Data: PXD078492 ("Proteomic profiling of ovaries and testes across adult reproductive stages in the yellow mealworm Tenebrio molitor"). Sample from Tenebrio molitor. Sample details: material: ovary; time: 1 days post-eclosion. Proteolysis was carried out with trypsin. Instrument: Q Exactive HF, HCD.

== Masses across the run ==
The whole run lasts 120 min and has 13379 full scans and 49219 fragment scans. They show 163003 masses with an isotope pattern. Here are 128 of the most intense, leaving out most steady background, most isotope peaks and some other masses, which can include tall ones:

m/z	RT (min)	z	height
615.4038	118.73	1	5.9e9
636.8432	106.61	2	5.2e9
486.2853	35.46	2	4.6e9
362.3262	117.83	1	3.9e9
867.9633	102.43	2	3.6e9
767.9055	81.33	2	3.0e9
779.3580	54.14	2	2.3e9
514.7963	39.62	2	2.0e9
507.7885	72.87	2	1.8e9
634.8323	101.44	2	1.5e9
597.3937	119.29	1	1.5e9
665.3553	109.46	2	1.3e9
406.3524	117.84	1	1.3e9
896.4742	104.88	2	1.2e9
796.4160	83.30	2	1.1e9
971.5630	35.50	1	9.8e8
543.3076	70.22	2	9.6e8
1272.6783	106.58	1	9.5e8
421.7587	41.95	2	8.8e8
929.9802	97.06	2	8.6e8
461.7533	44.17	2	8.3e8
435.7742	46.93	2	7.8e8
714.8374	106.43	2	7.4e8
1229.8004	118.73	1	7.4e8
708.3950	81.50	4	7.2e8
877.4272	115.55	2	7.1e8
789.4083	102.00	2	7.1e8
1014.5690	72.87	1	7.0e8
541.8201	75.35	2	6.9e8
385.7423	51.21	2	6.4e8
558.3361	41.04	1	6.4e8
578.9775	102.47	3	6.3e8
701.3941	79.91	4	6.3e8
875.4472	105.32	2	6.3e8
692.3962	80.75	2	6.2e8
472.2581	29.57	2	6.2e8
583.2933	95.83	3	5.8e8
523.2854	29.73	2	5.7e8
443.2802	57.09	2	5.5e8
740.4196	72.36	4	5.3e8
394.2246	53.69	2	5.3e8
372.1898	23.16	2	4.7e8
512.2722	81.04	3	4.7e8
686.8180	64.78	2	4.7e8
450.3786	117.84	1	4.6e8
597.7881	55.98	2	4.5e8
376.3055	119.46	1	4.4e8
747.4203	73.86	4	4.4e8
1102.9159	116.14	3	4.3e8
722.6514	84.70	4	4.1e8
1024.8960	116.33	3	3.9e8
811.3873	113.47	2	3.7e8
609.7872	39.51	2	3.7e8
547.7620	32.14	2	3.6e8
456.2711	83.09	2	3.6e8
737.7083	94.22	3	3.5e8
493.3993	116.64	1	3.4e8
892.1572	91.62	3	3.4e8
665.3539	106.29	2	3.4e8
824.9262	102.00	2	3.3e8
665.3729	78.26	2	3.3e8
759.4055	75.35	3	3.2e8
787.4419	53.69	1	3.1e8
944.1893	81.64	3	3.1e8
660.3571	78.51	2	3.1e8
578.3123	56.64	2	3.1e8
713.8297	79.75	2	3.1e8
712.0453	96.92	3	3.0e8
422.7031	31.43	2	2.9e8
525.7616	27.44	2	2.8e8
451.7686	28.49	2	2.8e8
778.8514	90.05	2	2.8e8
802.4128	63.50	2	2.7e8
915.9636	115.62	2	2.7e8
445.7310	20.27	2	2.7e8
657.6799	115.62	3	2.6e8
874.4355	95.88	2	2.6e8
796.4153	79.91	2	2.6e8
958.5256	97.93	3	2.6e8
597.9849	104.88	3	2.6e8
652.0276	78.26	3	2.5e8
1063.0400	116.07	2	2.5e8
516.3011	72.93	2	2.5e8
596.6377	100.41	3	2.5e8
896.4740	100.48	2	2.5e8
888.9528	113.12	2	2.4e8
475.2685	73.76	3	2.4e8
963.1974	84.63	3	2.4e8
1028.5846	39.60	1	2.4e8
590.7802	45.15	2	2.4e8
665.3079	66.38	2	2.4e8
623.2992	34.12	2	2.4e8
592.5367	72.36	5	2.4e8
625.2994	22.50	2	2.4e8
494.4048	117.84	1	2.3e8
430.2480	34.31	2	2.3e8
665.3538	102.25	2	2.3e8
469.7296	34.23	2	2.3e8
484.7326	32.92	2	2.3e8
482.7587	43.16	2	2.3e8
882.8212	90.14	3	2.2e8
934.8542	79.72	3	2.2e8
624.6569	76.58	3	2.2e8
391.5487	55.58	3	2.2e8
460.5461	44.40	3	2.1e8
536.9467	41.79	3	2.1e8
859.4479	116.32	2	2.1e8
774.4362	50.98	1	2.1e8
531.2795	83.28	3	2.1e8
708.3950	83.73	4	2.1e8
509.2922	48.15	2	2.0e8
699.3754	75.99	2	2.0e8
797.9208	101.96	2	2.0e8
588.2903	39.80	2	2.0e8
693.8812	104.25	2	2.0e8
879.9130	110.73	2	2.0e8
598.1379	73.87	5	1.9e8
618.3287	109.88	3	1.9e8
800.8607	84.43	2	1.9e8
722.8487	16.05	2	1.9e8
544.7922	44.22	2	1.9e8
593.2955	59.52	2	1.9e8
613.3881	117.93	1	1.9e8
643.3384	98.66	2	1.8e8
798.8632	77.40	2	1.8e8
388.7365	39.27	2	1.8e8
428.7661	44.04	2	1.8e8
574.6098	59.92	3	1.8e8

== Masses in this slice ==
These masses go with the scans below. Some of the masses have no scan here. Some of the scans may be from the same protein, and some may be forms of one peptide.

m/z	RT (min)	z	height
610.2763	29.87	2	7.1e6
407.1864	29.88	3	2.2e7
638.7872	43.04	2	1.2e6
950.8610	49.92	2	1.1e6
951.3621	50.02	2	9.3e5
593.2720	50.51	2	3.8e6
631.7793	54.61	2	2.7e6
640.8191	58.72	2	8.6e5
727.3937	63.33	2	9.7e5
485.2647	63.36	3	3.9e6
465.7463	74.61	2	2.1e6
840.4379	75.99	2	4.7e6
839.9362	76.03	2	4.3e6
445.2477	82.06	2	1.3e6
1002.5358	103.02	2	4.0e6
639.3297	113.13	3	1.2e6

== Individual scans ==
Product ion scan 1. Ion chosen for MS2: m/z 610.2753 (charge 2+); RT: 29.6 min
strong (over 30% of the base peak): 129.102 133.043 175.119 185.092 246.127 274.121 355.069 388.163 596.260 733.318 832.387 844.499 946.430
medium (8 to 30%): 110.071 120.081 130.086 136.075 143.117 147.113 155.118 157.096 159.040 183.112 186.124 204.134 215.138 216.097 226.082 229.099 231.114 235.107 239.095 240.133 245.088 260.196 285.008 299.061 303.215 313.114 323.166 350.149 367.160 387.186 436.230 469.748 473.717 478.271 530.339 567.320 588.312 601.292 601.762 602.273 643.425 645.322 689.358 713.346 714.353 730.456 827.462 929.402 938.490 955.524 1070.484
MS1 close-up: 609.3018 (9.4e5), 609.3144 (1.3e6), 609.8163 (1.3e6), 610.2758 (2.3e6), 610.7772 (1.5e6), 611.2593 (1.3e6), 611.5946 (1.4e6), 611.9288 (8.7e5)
Best candidate: C(cam)LNVHC(cam)NFR
Match confidence: 99%
Source protein: C3H1-type domain-containing protein (GEV33_011358, A0A8J6HBZ5)
Fragment matches: 110.071 is immonium H | 120.081 is immonium F | 133.043 is a1 | 175.119 is y1 | 246.127 is a2 | 274.121 is b2 | 367.160 is y5^2 | 388.163 is b3 | 436.230 is y3 | 473.717 is y7^2 | 596.260 is y4 | 601.762 is precursor-17^2 | 733.318 is y5 | 832.387 is y6 | 929.402 is y7-17 | 946.430 is y7

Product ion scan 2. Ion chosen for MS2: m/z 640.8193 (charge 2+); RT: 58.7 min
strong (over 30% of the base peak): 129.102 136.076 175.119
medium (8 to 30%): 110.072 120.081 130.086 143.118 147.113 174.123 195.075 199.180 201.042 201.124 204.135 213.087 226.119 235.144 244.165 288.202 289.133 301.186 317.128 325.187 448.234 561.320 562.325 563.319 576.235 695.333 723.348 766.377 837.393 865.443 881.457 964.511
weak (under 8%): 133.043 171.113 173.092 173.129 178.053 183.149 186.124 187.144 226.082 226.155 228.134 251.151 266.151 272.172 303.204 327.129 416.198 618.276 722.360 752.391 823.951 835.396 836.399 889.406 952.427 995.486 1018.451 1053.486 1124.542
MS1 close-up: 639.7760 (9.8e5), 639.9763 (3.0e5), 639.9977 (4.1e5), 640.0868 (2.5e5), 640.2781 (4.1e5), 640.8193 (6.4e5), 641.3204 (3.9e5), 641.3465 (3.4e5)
Best candidate: (cam)-VC(cam)VVAGYGDVGK
Match confidence: 85%
Source protein: Adenosylhomocysteinase (GEV33_007168, A0A8J6HJT1)
Fragment matches: 129.102 is a1 | 130.086 is y1-17 | 133.043 is immonium C(cam) | 136.076 is immonium Y | 147.113 is y1 | 186.124 is y2-18 | 204.135 is y2 | 228.134 is internal VAG | 289.133 is a2 | 303.204 is y3 | 317.128 is b2 | 416.198 is b3 | 695.333 is y7 | 766.377 is y8 | 865.443 is y9 | 964.511 is y10 | 1124.542 is y11

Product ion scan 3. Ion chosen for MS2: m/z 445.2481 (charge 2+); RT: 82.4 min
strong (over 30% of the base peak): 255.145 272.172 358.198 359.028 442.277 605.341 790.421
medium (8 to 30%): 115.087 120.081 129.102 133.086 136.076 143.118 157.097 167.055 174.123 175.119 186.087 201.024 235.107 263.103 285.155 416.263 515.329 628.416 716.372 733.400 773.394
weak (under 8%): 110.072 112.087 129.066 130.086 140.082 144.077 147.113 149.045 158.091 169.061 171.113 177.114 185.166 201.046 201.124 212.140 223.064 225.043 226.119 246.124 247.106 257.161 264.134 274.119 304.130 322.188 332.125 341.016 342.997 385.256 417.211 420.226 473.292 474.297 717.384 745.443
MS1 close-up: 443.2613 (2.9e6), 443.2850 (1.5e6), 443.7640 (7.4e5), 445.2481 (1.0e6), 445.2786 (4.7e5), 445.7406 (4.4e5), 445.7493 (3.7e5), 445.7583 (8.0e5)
Best candidate: ISWSVAAR
Match confidence: 25%
Not ruled out: VAFKDGPR, 5%
The evidence is split between these peptides.
Source protein: Uncharacterized protein (GEV33_012492, A0A8J6H9N6), if the peptide is right
Fragment matches (top candidate): 112.087 is immonium R-17 | 158.091 is y1-17 | 175.119 is y1 | 201.124 is b2 | 416.263 is y4

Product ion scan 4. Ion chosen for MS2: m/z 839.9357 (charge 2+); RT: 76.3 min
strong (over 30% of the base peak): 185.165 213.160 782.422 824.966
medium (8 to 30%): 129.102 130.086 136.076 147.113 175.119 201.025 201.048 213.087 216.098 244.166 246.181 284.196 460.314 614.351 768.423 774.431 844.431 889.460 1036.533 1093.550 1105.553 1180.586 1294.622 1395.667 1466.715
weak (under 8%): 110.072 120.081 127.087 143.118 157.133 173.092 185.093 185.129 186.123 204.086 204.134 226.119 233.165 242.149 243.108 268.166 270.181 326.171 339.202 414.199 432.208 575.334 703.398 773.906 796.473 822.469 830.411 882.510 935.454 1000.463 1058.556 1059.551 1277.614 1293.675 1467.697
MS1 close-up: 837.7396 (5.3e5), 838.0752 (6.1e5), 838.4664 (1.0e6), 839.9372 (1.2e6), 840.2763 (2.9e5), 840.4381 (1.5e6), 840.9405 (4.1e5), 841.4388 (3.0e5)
Best candidate: VLATNSGFDAQDTIVK
Match confidence: 99%
Source protein: Protein kinase domain-containing protein (GEV33_008316, A0A8J6LAZ0)
Fragment matches: 120.081 is immonium F | 129.102 is y1-18 | 130.086 is y1-17 | 147.113 is y1 | 185.165 is a2 | 213.160 is b2 | 246.181 is y2 | 284.196 is b3 | 460.314 is y4 | 575.334 is y5 | 703.398 is y6 | 774.431 is y7 | 889.460 is y8 | 1036.533 is y9 | 1093.550 is y10 | 1180.586 is y11 | 1277.614 is y12-17 | 1294.622 is y12 | 1395.667 is y13 | 1466.715 is y14

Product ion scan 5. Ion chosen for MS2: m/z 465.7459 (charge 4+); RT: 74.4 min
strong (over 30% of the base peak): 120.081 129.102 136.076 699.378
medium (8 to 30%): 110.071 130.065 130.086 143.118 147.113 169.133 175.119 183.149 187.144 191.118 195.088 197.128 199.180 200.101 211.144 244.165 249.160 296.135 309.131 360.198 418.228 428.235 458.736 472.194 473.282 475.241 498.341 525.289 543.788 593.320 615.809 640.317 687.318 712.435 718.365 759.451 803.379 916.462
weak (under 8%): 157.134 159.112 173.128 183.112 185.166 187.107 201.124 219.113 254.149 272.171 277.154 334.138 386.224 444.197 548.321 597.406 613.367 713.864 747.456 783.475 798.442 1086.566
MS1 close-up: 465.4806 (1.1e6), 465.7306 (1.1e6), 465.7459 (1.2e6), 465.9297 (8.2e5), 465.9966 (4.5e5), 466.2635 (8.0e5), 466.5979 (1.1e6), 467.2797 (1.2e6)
Best candidate: YLGVPVNGPFKPDHYR via the M+1 peak
Match confidence: 70%
Source protein: Adenosylhomocysteinase (GEV33_007168, A0A8J6HJT1), if the peptide is right
Fragment matches: 110.071 is immonium H | 120.081 is immonium F | 136.076 is immonium Y | 175.119 is y1 | 249.160 is a2 | 254.149 is internal GVP | 277.154 is b2 | 475.241 is y3 | 615.809 is y10^2 | 687.318 is y5 | 713.864 is y12^2

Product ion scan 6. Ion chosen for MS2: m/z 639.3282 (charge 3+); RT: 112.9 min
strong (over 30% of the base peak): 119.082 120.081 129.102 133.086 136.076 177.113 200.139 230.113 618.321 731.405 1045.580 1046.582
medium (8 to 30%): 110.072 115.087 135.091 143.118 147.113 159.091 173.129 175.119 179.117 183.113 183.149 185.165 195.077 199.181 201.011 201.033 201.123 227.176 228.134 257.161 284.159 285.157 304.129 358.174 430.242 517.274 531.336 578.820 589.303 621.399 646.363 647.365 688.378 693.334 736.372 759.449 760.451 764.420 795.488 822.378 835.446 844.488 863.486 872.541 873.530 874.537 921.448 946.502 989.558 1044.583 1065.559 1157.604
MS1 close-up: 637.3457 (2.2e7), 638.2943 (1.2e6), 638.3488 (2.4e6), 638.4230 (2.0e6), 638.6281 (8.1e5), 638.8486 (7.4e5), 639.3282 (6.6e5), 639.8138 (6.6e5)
Best candidate: not identified

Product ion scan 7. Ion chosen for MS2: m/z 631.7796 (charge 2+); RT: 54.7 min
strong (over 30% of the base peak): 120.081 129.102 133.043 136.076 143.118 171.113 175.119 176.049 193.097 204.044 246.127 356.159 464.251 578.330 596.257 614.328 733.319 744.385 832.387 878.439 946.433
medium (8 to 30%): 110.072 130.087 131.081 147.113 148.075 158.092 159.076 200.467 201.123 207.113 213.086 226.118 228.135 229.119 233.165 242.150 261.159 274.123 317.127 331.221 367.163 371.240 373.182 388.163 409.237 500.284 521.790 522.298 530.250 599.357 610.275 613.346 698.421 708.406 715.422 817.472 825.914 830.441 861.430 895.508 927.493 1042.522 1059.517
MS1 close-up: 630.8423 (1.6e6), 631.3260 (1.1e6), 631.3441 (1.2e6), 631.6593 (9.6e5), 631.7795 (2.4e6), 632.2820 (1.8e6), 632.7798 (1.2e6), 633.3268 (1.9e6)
Against scan 1, this peptide measures about 43.01 Da heavier. The peaks in common include scan 1's y1, y4, y5, y5^2, y6 and y7. Moved by the same mass: scan 1's b2 to 317.127.
Best candidate: (carb)-C(cam)LNVHC(cam)NFR
Match confidence: 90%
Source protein: C3H1-type domain-containing protein (GEV33_011358, A0A8J6HBZ5)
Fragment matches: 110.072 is immonium H | 120.081 is immonium F | 133.043 is immonium C(cam) | 158.092 is y1-17 | 175.119 is y1 | 176.049 is a1 | 204.044 is b1 | 317.127 is b2 | 367.163 is y5^2 | 596.257 is y4 | 733.319 is y5 | 832.387 is y6 | 946.433 is y7 | 1059.517 is y8

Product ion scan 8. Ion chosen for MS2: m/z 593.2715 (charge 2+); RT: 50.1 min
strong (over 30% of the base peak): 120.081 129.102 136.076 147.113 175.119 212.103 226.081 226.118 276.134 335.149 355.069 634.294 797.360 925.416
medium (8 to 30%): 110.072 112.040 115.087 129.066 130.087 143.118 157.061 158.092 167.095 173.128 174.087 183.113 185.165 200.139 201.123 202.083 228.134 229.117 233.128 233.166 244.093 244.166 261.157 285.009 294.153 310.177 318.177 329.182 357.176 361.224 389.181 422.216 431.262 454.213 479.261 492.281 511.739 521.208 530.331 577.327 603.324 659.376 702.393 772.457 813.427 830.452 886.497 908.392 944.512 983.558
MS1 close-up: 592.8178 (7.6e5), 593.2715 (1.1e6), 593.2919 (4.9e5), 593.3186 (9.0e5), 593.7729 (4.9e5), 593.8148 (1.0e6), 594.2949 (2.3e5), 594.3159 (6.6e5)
Best candidate: YPQYLADC(cam)R
Match confidence: 99%
Source protein: Adenosylhomocysteinase (GEV33_007168, A0A8J6HJT1)
Fragment matches: 136.076 is immonium Y | 158.092 is y1-17 | 175.119 is y1 | 233.128 is a2 | 335.149 is y2 | 389.181 is b3 | 511.739 is y8^2 | 521.208 is y4 | 634.294 is y5 | 797.360 is y6 | 908.392 is y7-17 | 925.416 is y7

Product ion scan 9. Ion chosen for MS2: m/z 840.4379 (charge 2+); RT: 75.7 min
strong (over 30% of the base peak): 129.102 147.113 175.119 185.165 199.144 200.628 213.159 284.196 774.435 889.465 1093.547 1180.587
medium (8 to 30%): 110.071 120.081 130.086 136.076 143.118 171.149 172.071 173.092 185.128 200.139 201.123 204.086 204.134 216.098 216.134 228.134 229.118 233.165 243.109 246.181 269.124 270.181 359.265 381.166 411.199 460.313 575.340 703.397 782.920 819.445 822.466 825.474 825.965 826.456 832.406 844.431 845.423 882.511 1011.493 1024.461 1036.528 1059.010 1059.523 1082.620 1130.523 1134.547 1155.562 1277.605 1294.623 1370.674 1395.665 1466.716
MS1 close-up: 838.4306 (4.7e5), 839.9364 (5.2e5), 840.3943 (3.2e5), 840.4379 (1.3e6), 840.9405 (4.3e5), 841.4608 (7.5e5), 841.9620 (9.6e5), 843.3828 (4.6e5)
Best candidate: VLATNSGFDAQDTIVK via the M+1 peak
Match confidence: 99%
Source protein: Protein kinase domain-containing protein (GEV33_008316, A0A8J6LAZ0)
Fragment matches: 120.081 is immonium F | 129.102 is y1-18 | 130.086 is y1-17 | 147.113 is y1 | 173.092 is internal AT | 185.128 is internal LA | 185.165 is a2 | 213.159 is b2 | 216.098 is internal TN | 246.181 is y2 | 284.196 is b3 | 359.265 is y3 | 460.313 is y4 | 575.340 is y5 | 703.397 is y6 | 774.435 is y7 | 889.465 is y8 | 1036.528 is y9 | 1093.547 is y10 | 1180.587 is y11 | 1277.605 is y12-17 | 1294.623 is y12 | 1395.665 is y13 | 1466.716 is y14

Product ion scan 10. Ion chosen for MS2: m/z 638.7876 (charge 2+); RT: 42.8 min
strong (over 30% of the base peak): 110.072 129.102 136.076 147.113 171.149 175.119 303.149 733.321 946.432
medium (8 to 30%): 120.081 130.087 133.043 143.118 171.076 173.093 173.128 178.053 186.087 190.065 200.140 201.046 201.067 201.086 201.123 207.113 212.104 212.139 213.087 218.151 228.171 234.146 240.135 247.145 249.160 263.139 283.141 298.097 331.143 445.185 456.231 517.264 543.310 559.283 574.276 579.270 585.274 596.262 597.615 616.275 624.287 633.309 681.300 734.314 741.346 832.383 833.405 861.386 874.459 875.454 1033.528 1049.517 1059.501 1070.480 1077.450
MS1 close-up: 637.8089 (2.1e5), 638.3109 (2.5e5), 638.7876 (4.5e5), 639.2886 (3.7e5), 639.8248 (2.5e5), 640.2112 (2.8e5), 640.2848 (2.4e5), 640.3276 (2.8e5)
Against scan 1, the neutral mass is about 57.02 Da heavier. Recurring here: that scan's y1, y4, y5, y6 and y7. Shifted by that mass: scan 1's b2 to 331.143, b3 to 445.185.
Best candidate: (cam)-C(cam)LNVHC(cam)NFR
Match confidence: 75%
Source protein: C3H1-type domain-containing protein (GEV33_011358, A0A8J6HBZ5), if the peptide is right
Fragment matches: 110.072 is immonium H | 120.081 is immonium F | 133.043 is immonium C(cam) | 175.119 is y1 | 190.065 is a1 | 303.149 is a2 | 331.143 is b2 | 445.185 is b3 | 596.262 is y4 | 733.321 is y5 | 832.383 is y6 | 946.432 is y7

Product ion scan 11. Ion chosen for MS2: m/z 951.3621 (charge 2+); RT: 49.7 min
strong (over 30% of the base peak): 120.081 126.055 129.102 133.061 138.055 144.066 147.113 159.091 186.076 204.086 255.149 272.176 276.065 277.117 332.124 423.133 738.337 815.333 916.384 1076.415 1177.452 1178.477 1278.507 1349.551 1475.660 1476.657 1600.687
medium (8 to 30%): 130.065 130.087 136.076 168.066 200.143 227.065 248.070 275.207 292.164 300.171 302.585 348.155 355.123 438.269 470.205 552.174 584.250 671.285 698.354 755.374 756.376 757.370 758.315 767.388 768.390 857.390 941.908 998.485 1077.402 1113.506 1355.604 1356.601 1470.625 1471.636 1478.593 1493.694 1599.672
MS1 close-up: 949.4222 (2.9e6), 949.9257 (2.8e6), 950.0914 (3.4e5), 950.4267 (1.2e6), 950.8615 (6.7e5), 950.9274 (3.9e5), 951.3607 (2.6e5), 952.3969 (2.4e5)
Best candidate: DC(cam)FEATTC(cam)TGSSNC(cam)YK via the M+1 peak
Match confidence: 99%
Source protein: Thermal hysteresis protein isoform 431 (Q6DLX5)
Fragment matches: 120.081 is immonium F | 129.102 is y1-18 | 130.087 is y1-17 | 136.076 is immonium Y | 147.113 is y1 | 248.070 is a2 | 276.065 is b2 | 292.164 is y2-18 | 348.155 is internal FEA | 423.133 is b3 | 470.205 is y3 | 552.174 is b4 | 584.250 is y4 | 671.285 is y5 | 758.315 is y6 | 815.333 is y7 | 916.384 is y8 | 1076.415 is y9 | 1177.452 is y10 | 1278.507 is y11 | 1349.551 is y12 | 1478.593 is y13

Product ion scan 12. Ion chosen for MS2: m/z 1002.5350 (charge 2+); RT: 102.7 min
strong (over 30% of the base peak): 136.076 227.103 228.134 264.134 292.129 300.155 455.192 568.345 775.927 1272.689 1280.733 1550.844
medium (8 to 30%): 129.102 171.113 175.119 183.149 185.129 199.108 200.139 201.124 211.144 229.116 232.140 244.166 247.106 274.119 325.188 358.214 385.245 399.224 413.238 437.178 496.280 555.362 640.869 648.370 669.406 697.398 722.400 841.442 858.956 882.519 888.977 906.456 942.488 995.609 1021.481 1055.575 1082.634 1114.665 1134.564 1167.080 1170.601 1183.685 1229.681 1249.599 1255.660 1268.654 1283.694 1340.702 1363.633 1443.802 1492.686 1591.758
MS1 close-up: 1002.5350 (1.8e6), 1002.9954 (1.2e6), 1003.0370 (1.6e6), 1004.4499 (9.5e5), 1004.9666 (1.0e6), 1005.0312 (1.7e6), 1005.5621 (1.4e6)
Best candidate: LNPEPIGLDLTSGEPINPK
Match confidence: 99%
Source protein: Protein kinase domain-containing protein (GEV33_008316, A0A8J6LAZ0)
Fragment matches: 129.102 is y1-18 | 200.139 is a2 | 228.134 is b2 | 244.166 is y2 | 325.188 is b3 | 358.214 is y3 | 399.224 is internal IGLD | 496.280 is internal PIGLD | 568.345 is y5 | 697.398 is y6 | 775.927 is y15^2 | 841.442 is y8 | 888.977 is y17^2 | 942.488 is y9 | 1055.575 is y10 | 1170.601 is y11 | 1283.694 is y12 | 1340.702 is y13 | 1550.844 is y15
Probably co-isolated: ALDLVENDIDEETASTLR, 2+, precursor 1002.49. Ions: 175.119 is y1 | 185.129 is b2 | 300.155 is b3 | 413.238 is b4 | 648.370 is y6 | 906.456 is y8 | 1021.481 is y9 | 1134.564 is y10 | 1249.599 is y11 | 1363.633 is y12 | 1492.686 is y13

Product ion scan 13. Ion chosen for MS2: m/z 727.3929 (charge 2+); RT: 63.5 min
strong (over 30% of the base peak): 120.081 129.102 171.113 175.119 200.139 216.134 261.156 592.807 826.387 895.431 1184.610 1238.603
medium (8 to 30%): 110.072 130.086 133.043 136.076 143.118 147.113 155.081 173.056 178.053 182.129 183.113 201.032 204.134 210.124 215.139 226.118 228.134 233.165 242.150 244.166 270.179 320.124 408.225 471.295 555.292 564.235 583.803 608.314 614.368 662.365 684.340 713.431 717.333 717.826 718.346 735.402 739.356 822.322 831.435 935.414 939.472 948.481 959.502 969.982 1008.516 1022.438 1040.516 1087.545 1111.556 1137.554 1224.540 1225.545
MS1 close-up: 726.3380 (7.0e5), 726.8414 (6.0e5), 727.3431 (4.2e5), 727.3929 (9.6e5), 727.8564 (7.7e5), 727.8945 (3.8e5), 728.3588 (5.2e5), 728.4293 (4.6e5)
Best candidate: AVVPGAGAFEVTAHK
Match confidence: 90%
Source protein: Protein kinase domain-containing protein (GEV33_008316, A0A8J6LAZ0)
Fragment matches: 110.072 is immonium H | 120.081 is immonium F | 129.102 is y1-18 | 130.086 is y1-17 | 143.118 is a2 | 147.113 is y1 | 171.113 is b2 | 226.118 is internal PGA | 270.179 is b3 | 583.803 is y12-18^2 | 592.807 is y12^2 | 831.435 is y7 | 959.502 is y9 | 1087.545 is y11 | 1184.610 is y12
Probably co-isolated: AGAGSATLSMAYAGAR, 2+, precursor 727.86. Ions: 175.119 is y1 | 608.314 is y6 | 739.356 is y7 | 826.387 is y8 | 939.472 is y9 | 1040.516 is y10 | 1111.556 is y11

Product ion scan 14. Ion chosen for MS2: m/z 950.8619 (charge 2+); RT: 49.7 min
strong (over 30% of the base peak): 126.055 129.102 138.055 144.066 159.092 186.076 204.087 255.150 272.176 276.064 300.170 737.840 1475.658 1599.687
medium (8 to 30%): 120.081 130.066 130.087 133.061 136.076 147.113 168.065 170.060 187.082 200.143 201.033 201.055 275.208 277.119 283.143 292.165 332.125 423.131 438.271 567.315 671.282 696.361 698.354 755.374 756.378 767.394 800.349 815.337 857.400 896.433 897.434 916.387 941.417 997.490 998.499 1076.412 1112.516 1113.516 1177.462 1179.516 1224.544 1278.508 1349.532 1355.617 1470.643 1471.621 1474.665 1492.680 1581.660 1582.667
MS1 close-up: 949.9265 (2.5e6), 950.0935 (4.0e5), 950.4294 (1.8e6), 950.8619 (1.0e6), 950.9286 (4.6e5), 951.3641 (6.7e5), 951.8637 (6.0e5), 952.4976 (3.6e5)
Best candidate: DC(cam)FEATTC(cam)TGSSNC(cam)YK
Match confidence: 99%
Source protein: Thermal hysteresis protein isoform 431 (Q6DLX5)
Fragment matches: 120.081 is immonium F | 129.102 is y1-18 | 130.087 is y1-17 | 136.076 is immonium Y | 147.113 is y1 | 276.064 is b2 | 292.165 is y2-18 | 423.131 is b3 | 671.282 is y5 | 815.337 is y7 | 916.387 is y8 | 1076.412 is y9 | 1177.462 is y10 | 1278.508 is y11
Probably co-isolated: WLEDNQDTEAEEYKK, 2+, precursor 949.42. Ions: 275.208 is y2 | 300.170 is b2 | 438.271 is y3 | 567.315 is y4 | 696.361 is y5 | 767.394 is y6 | 896.433 is y7 | 997.490 is y8 | 1112.516 is y9

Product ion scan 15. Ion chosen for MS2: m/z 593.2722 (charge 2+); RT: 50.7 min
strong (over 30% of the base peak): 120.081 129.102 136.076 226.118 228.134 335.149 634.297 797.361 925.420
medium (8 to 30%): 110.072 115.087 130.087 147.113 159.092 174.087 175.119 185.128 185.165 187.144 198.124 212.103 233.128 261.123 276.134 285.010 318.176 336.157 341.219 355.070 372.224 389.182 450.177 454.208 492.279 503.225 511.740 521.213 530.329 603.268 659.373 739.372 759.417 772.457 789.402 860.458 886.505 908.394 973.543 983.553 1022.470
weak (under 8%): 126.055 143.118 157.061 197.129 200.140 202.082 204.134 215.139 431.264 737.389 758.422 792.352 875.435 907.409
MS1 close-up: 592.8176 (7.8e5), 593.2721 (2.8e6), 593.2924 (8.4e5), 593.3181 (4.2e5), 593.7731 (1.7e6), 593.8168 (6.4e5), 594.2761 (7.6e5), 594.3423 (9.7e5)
Same precursor as scan 8. The peaks in common include scan 8's b3, y1, y2, y4, y5, y6, y7 and y8^2.
Best candidate: YPQYLADC(cam)R
Match confidence: 99%
Source protein: Adenosylhomocysteinase (GEV33_007168, A0A8J6HJT1)
Fragment matches: 136.076 is immonium Y | 175.119 is y1 | 185.128 is internal LA | 198.124 is internal PQ-28 | 226.118 is internal PQ | 233.128 is a2 | 261.123 is b2 | 335.149 is y2 | 389.182 is b3 | 450.177 is y3 | 454.208 is y7-18^2 | 503.225 is y8-17^2 | 511.740 is y8^2 | 521.213 is y4 | 634.297 is y5 | 797.361 is y6 | 907.409 is y7-18 | 908.394 is y7-17 | 925.420 is y7 | 1022.470 is y8

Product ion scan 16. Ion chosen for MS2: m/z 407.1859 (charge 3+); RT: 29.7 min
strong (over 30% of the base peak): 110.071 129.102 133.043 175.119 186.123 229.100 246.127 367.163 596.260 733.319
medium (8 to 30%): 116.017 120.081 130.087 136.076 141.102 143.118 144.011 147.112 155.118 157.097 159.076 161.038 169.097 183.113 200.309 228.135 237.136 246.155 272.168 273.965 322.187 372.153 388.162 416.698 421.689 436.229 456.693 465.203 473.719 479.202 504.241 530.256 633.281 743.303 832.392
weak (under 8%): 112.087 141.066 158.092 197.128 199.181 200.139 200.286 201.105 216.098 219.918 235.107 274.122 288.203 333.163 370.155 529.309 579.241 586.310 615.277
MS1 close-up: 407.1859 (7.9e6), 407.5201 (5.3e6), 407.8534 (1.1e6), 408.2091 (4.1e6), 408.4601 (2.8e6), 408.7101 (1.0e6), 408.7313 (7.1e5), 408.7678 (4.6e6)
Same neutral mass as scan 1, in a different charge state and at about the same time. Shared peaks include scan 1's b3, y1, y3, y4, y5, y5^2, y6 and y7^2.
Best candidate: C(cam)LNVHC(cam)NFR
Match confidence: 99%
Source protein: C3H1-type domain-containing protein (GEV33_011358, A0A8J6HBZ5)
Fragment matches: 110.071 is immonium H | 112.087 is immonium R-17 | 120.081 is immonium F | 133.043 is a1 | 158.092 is y1-17 | 175.119 is y1 | 200.139 is internal LN-28 | 228.135 is internal LN | 237.136 is internal VH | 246.127 is a2 | 274.122 is b2 | 322.187 is y2 | 367.163 is y5^2 | 370.155 is b3-18 | 388.162 is b3 | 416.698 is y6^2 | 436.229 is y3 | 465.203 is y7-17^2 | 473.719 is y7^2 | 530.256 is y8^2 | 596.260 is y4 | 733.319 is y5 | 832.392 is y6

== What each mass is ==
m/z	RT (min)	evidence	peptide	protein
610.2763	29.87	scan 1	C(cam)LNVHC(cam)NFR	C3H1-type domain-containing protein (A0A8J6HBZ5)
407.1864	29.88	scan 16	C(cam)LNVHC(cam)NFR	C3H1-type domain-containing protein (A0A8J6HBZ5)
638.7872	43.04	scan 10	(cam)-C(cam)LNVHC(cam)NFR (uncertain)	C3H1-type domain-containing protein (A0A8J6HBZ5), if the peptide is right
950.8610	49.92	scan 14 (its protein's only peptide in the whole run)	DC(cam)FEATTC(cam)TGSSNC(cam)YK	Thermal hysteresis protein isoform 431 (Q6DLX5) (rests on one peptide)
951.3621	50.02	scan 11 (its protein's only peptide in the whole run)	DC(cam)FEATTC(cam)TGSSNC(cam)YK via the M+1 peak	Thermal hysteresis protein isoform 431 (Q6DLX5) (rests on one peptide)
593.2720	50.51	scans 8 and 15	YPQYLADC(cam)R	Adenosylhomocysteinase (A0A8J6HJT1)
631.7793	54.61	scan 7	(carb)-C(cam)LNVHC(cam)NFR	C3H1-type domain-containing protein (A0A8J6HBZ5)
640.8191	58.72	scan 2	(cam)-VC(cam)VVAGYGDVGK	Adenosylhomocysteinase (A0A8J6HJT1)
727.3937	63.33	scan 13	AVVPGAGAFEVTAHK	Protein kinase domain-containing protein (A0A8J6LAZ0)
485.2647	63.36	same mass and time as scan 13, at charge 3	AVVPGAGAFEVTAHK	Protein kinase domain-containing protein (A0A8J6LAZ0)
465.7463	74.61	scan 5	YLGVPVNGPFKPDHYR via the M+1 peak (uncertain)	Adenosylhomocysteinase (A0A8J6HJT1), if the peptide is right
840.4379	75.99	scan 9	VLATNSGFDAQDTIVK via the M+1 peak	Protein kinase domain-containing protein (A0A8J6LAZ0)
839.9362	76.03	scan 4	VLATNSGFDAQDTIVK	Protein kinase domain-containing protein (A0A8J6LAZ0)
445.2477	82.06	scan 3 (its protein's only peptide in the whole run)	ISWSVAAR (only a guess)	Uncharacterized protein (A0A8J6H9N6), if the peptide is right (rests on one peptide)
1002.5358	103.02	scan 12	LNPEPIGLDLTSGEPINPK	Protein kinase domain-containing protein (A0A8J6LAZ0)
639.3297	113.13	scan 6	unassigned	-

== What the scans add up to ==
- Scans 2, 8 and 15: 2 peptides of Adenosylhomocysteinase (GEV33_007168, A0A8J6HJT1). These scans cover residues 143-151 and 215-226 of its 432 residues. Scan 5 may belong here too.
- Scans 4, 9, 12 and 13: 3 peptides of Protein kinase domain-containing protein (GEV33_008316, A0A8J6LAZ0). These scans cover residues 340-354, 384-399 and 406-424 of its 539 residues.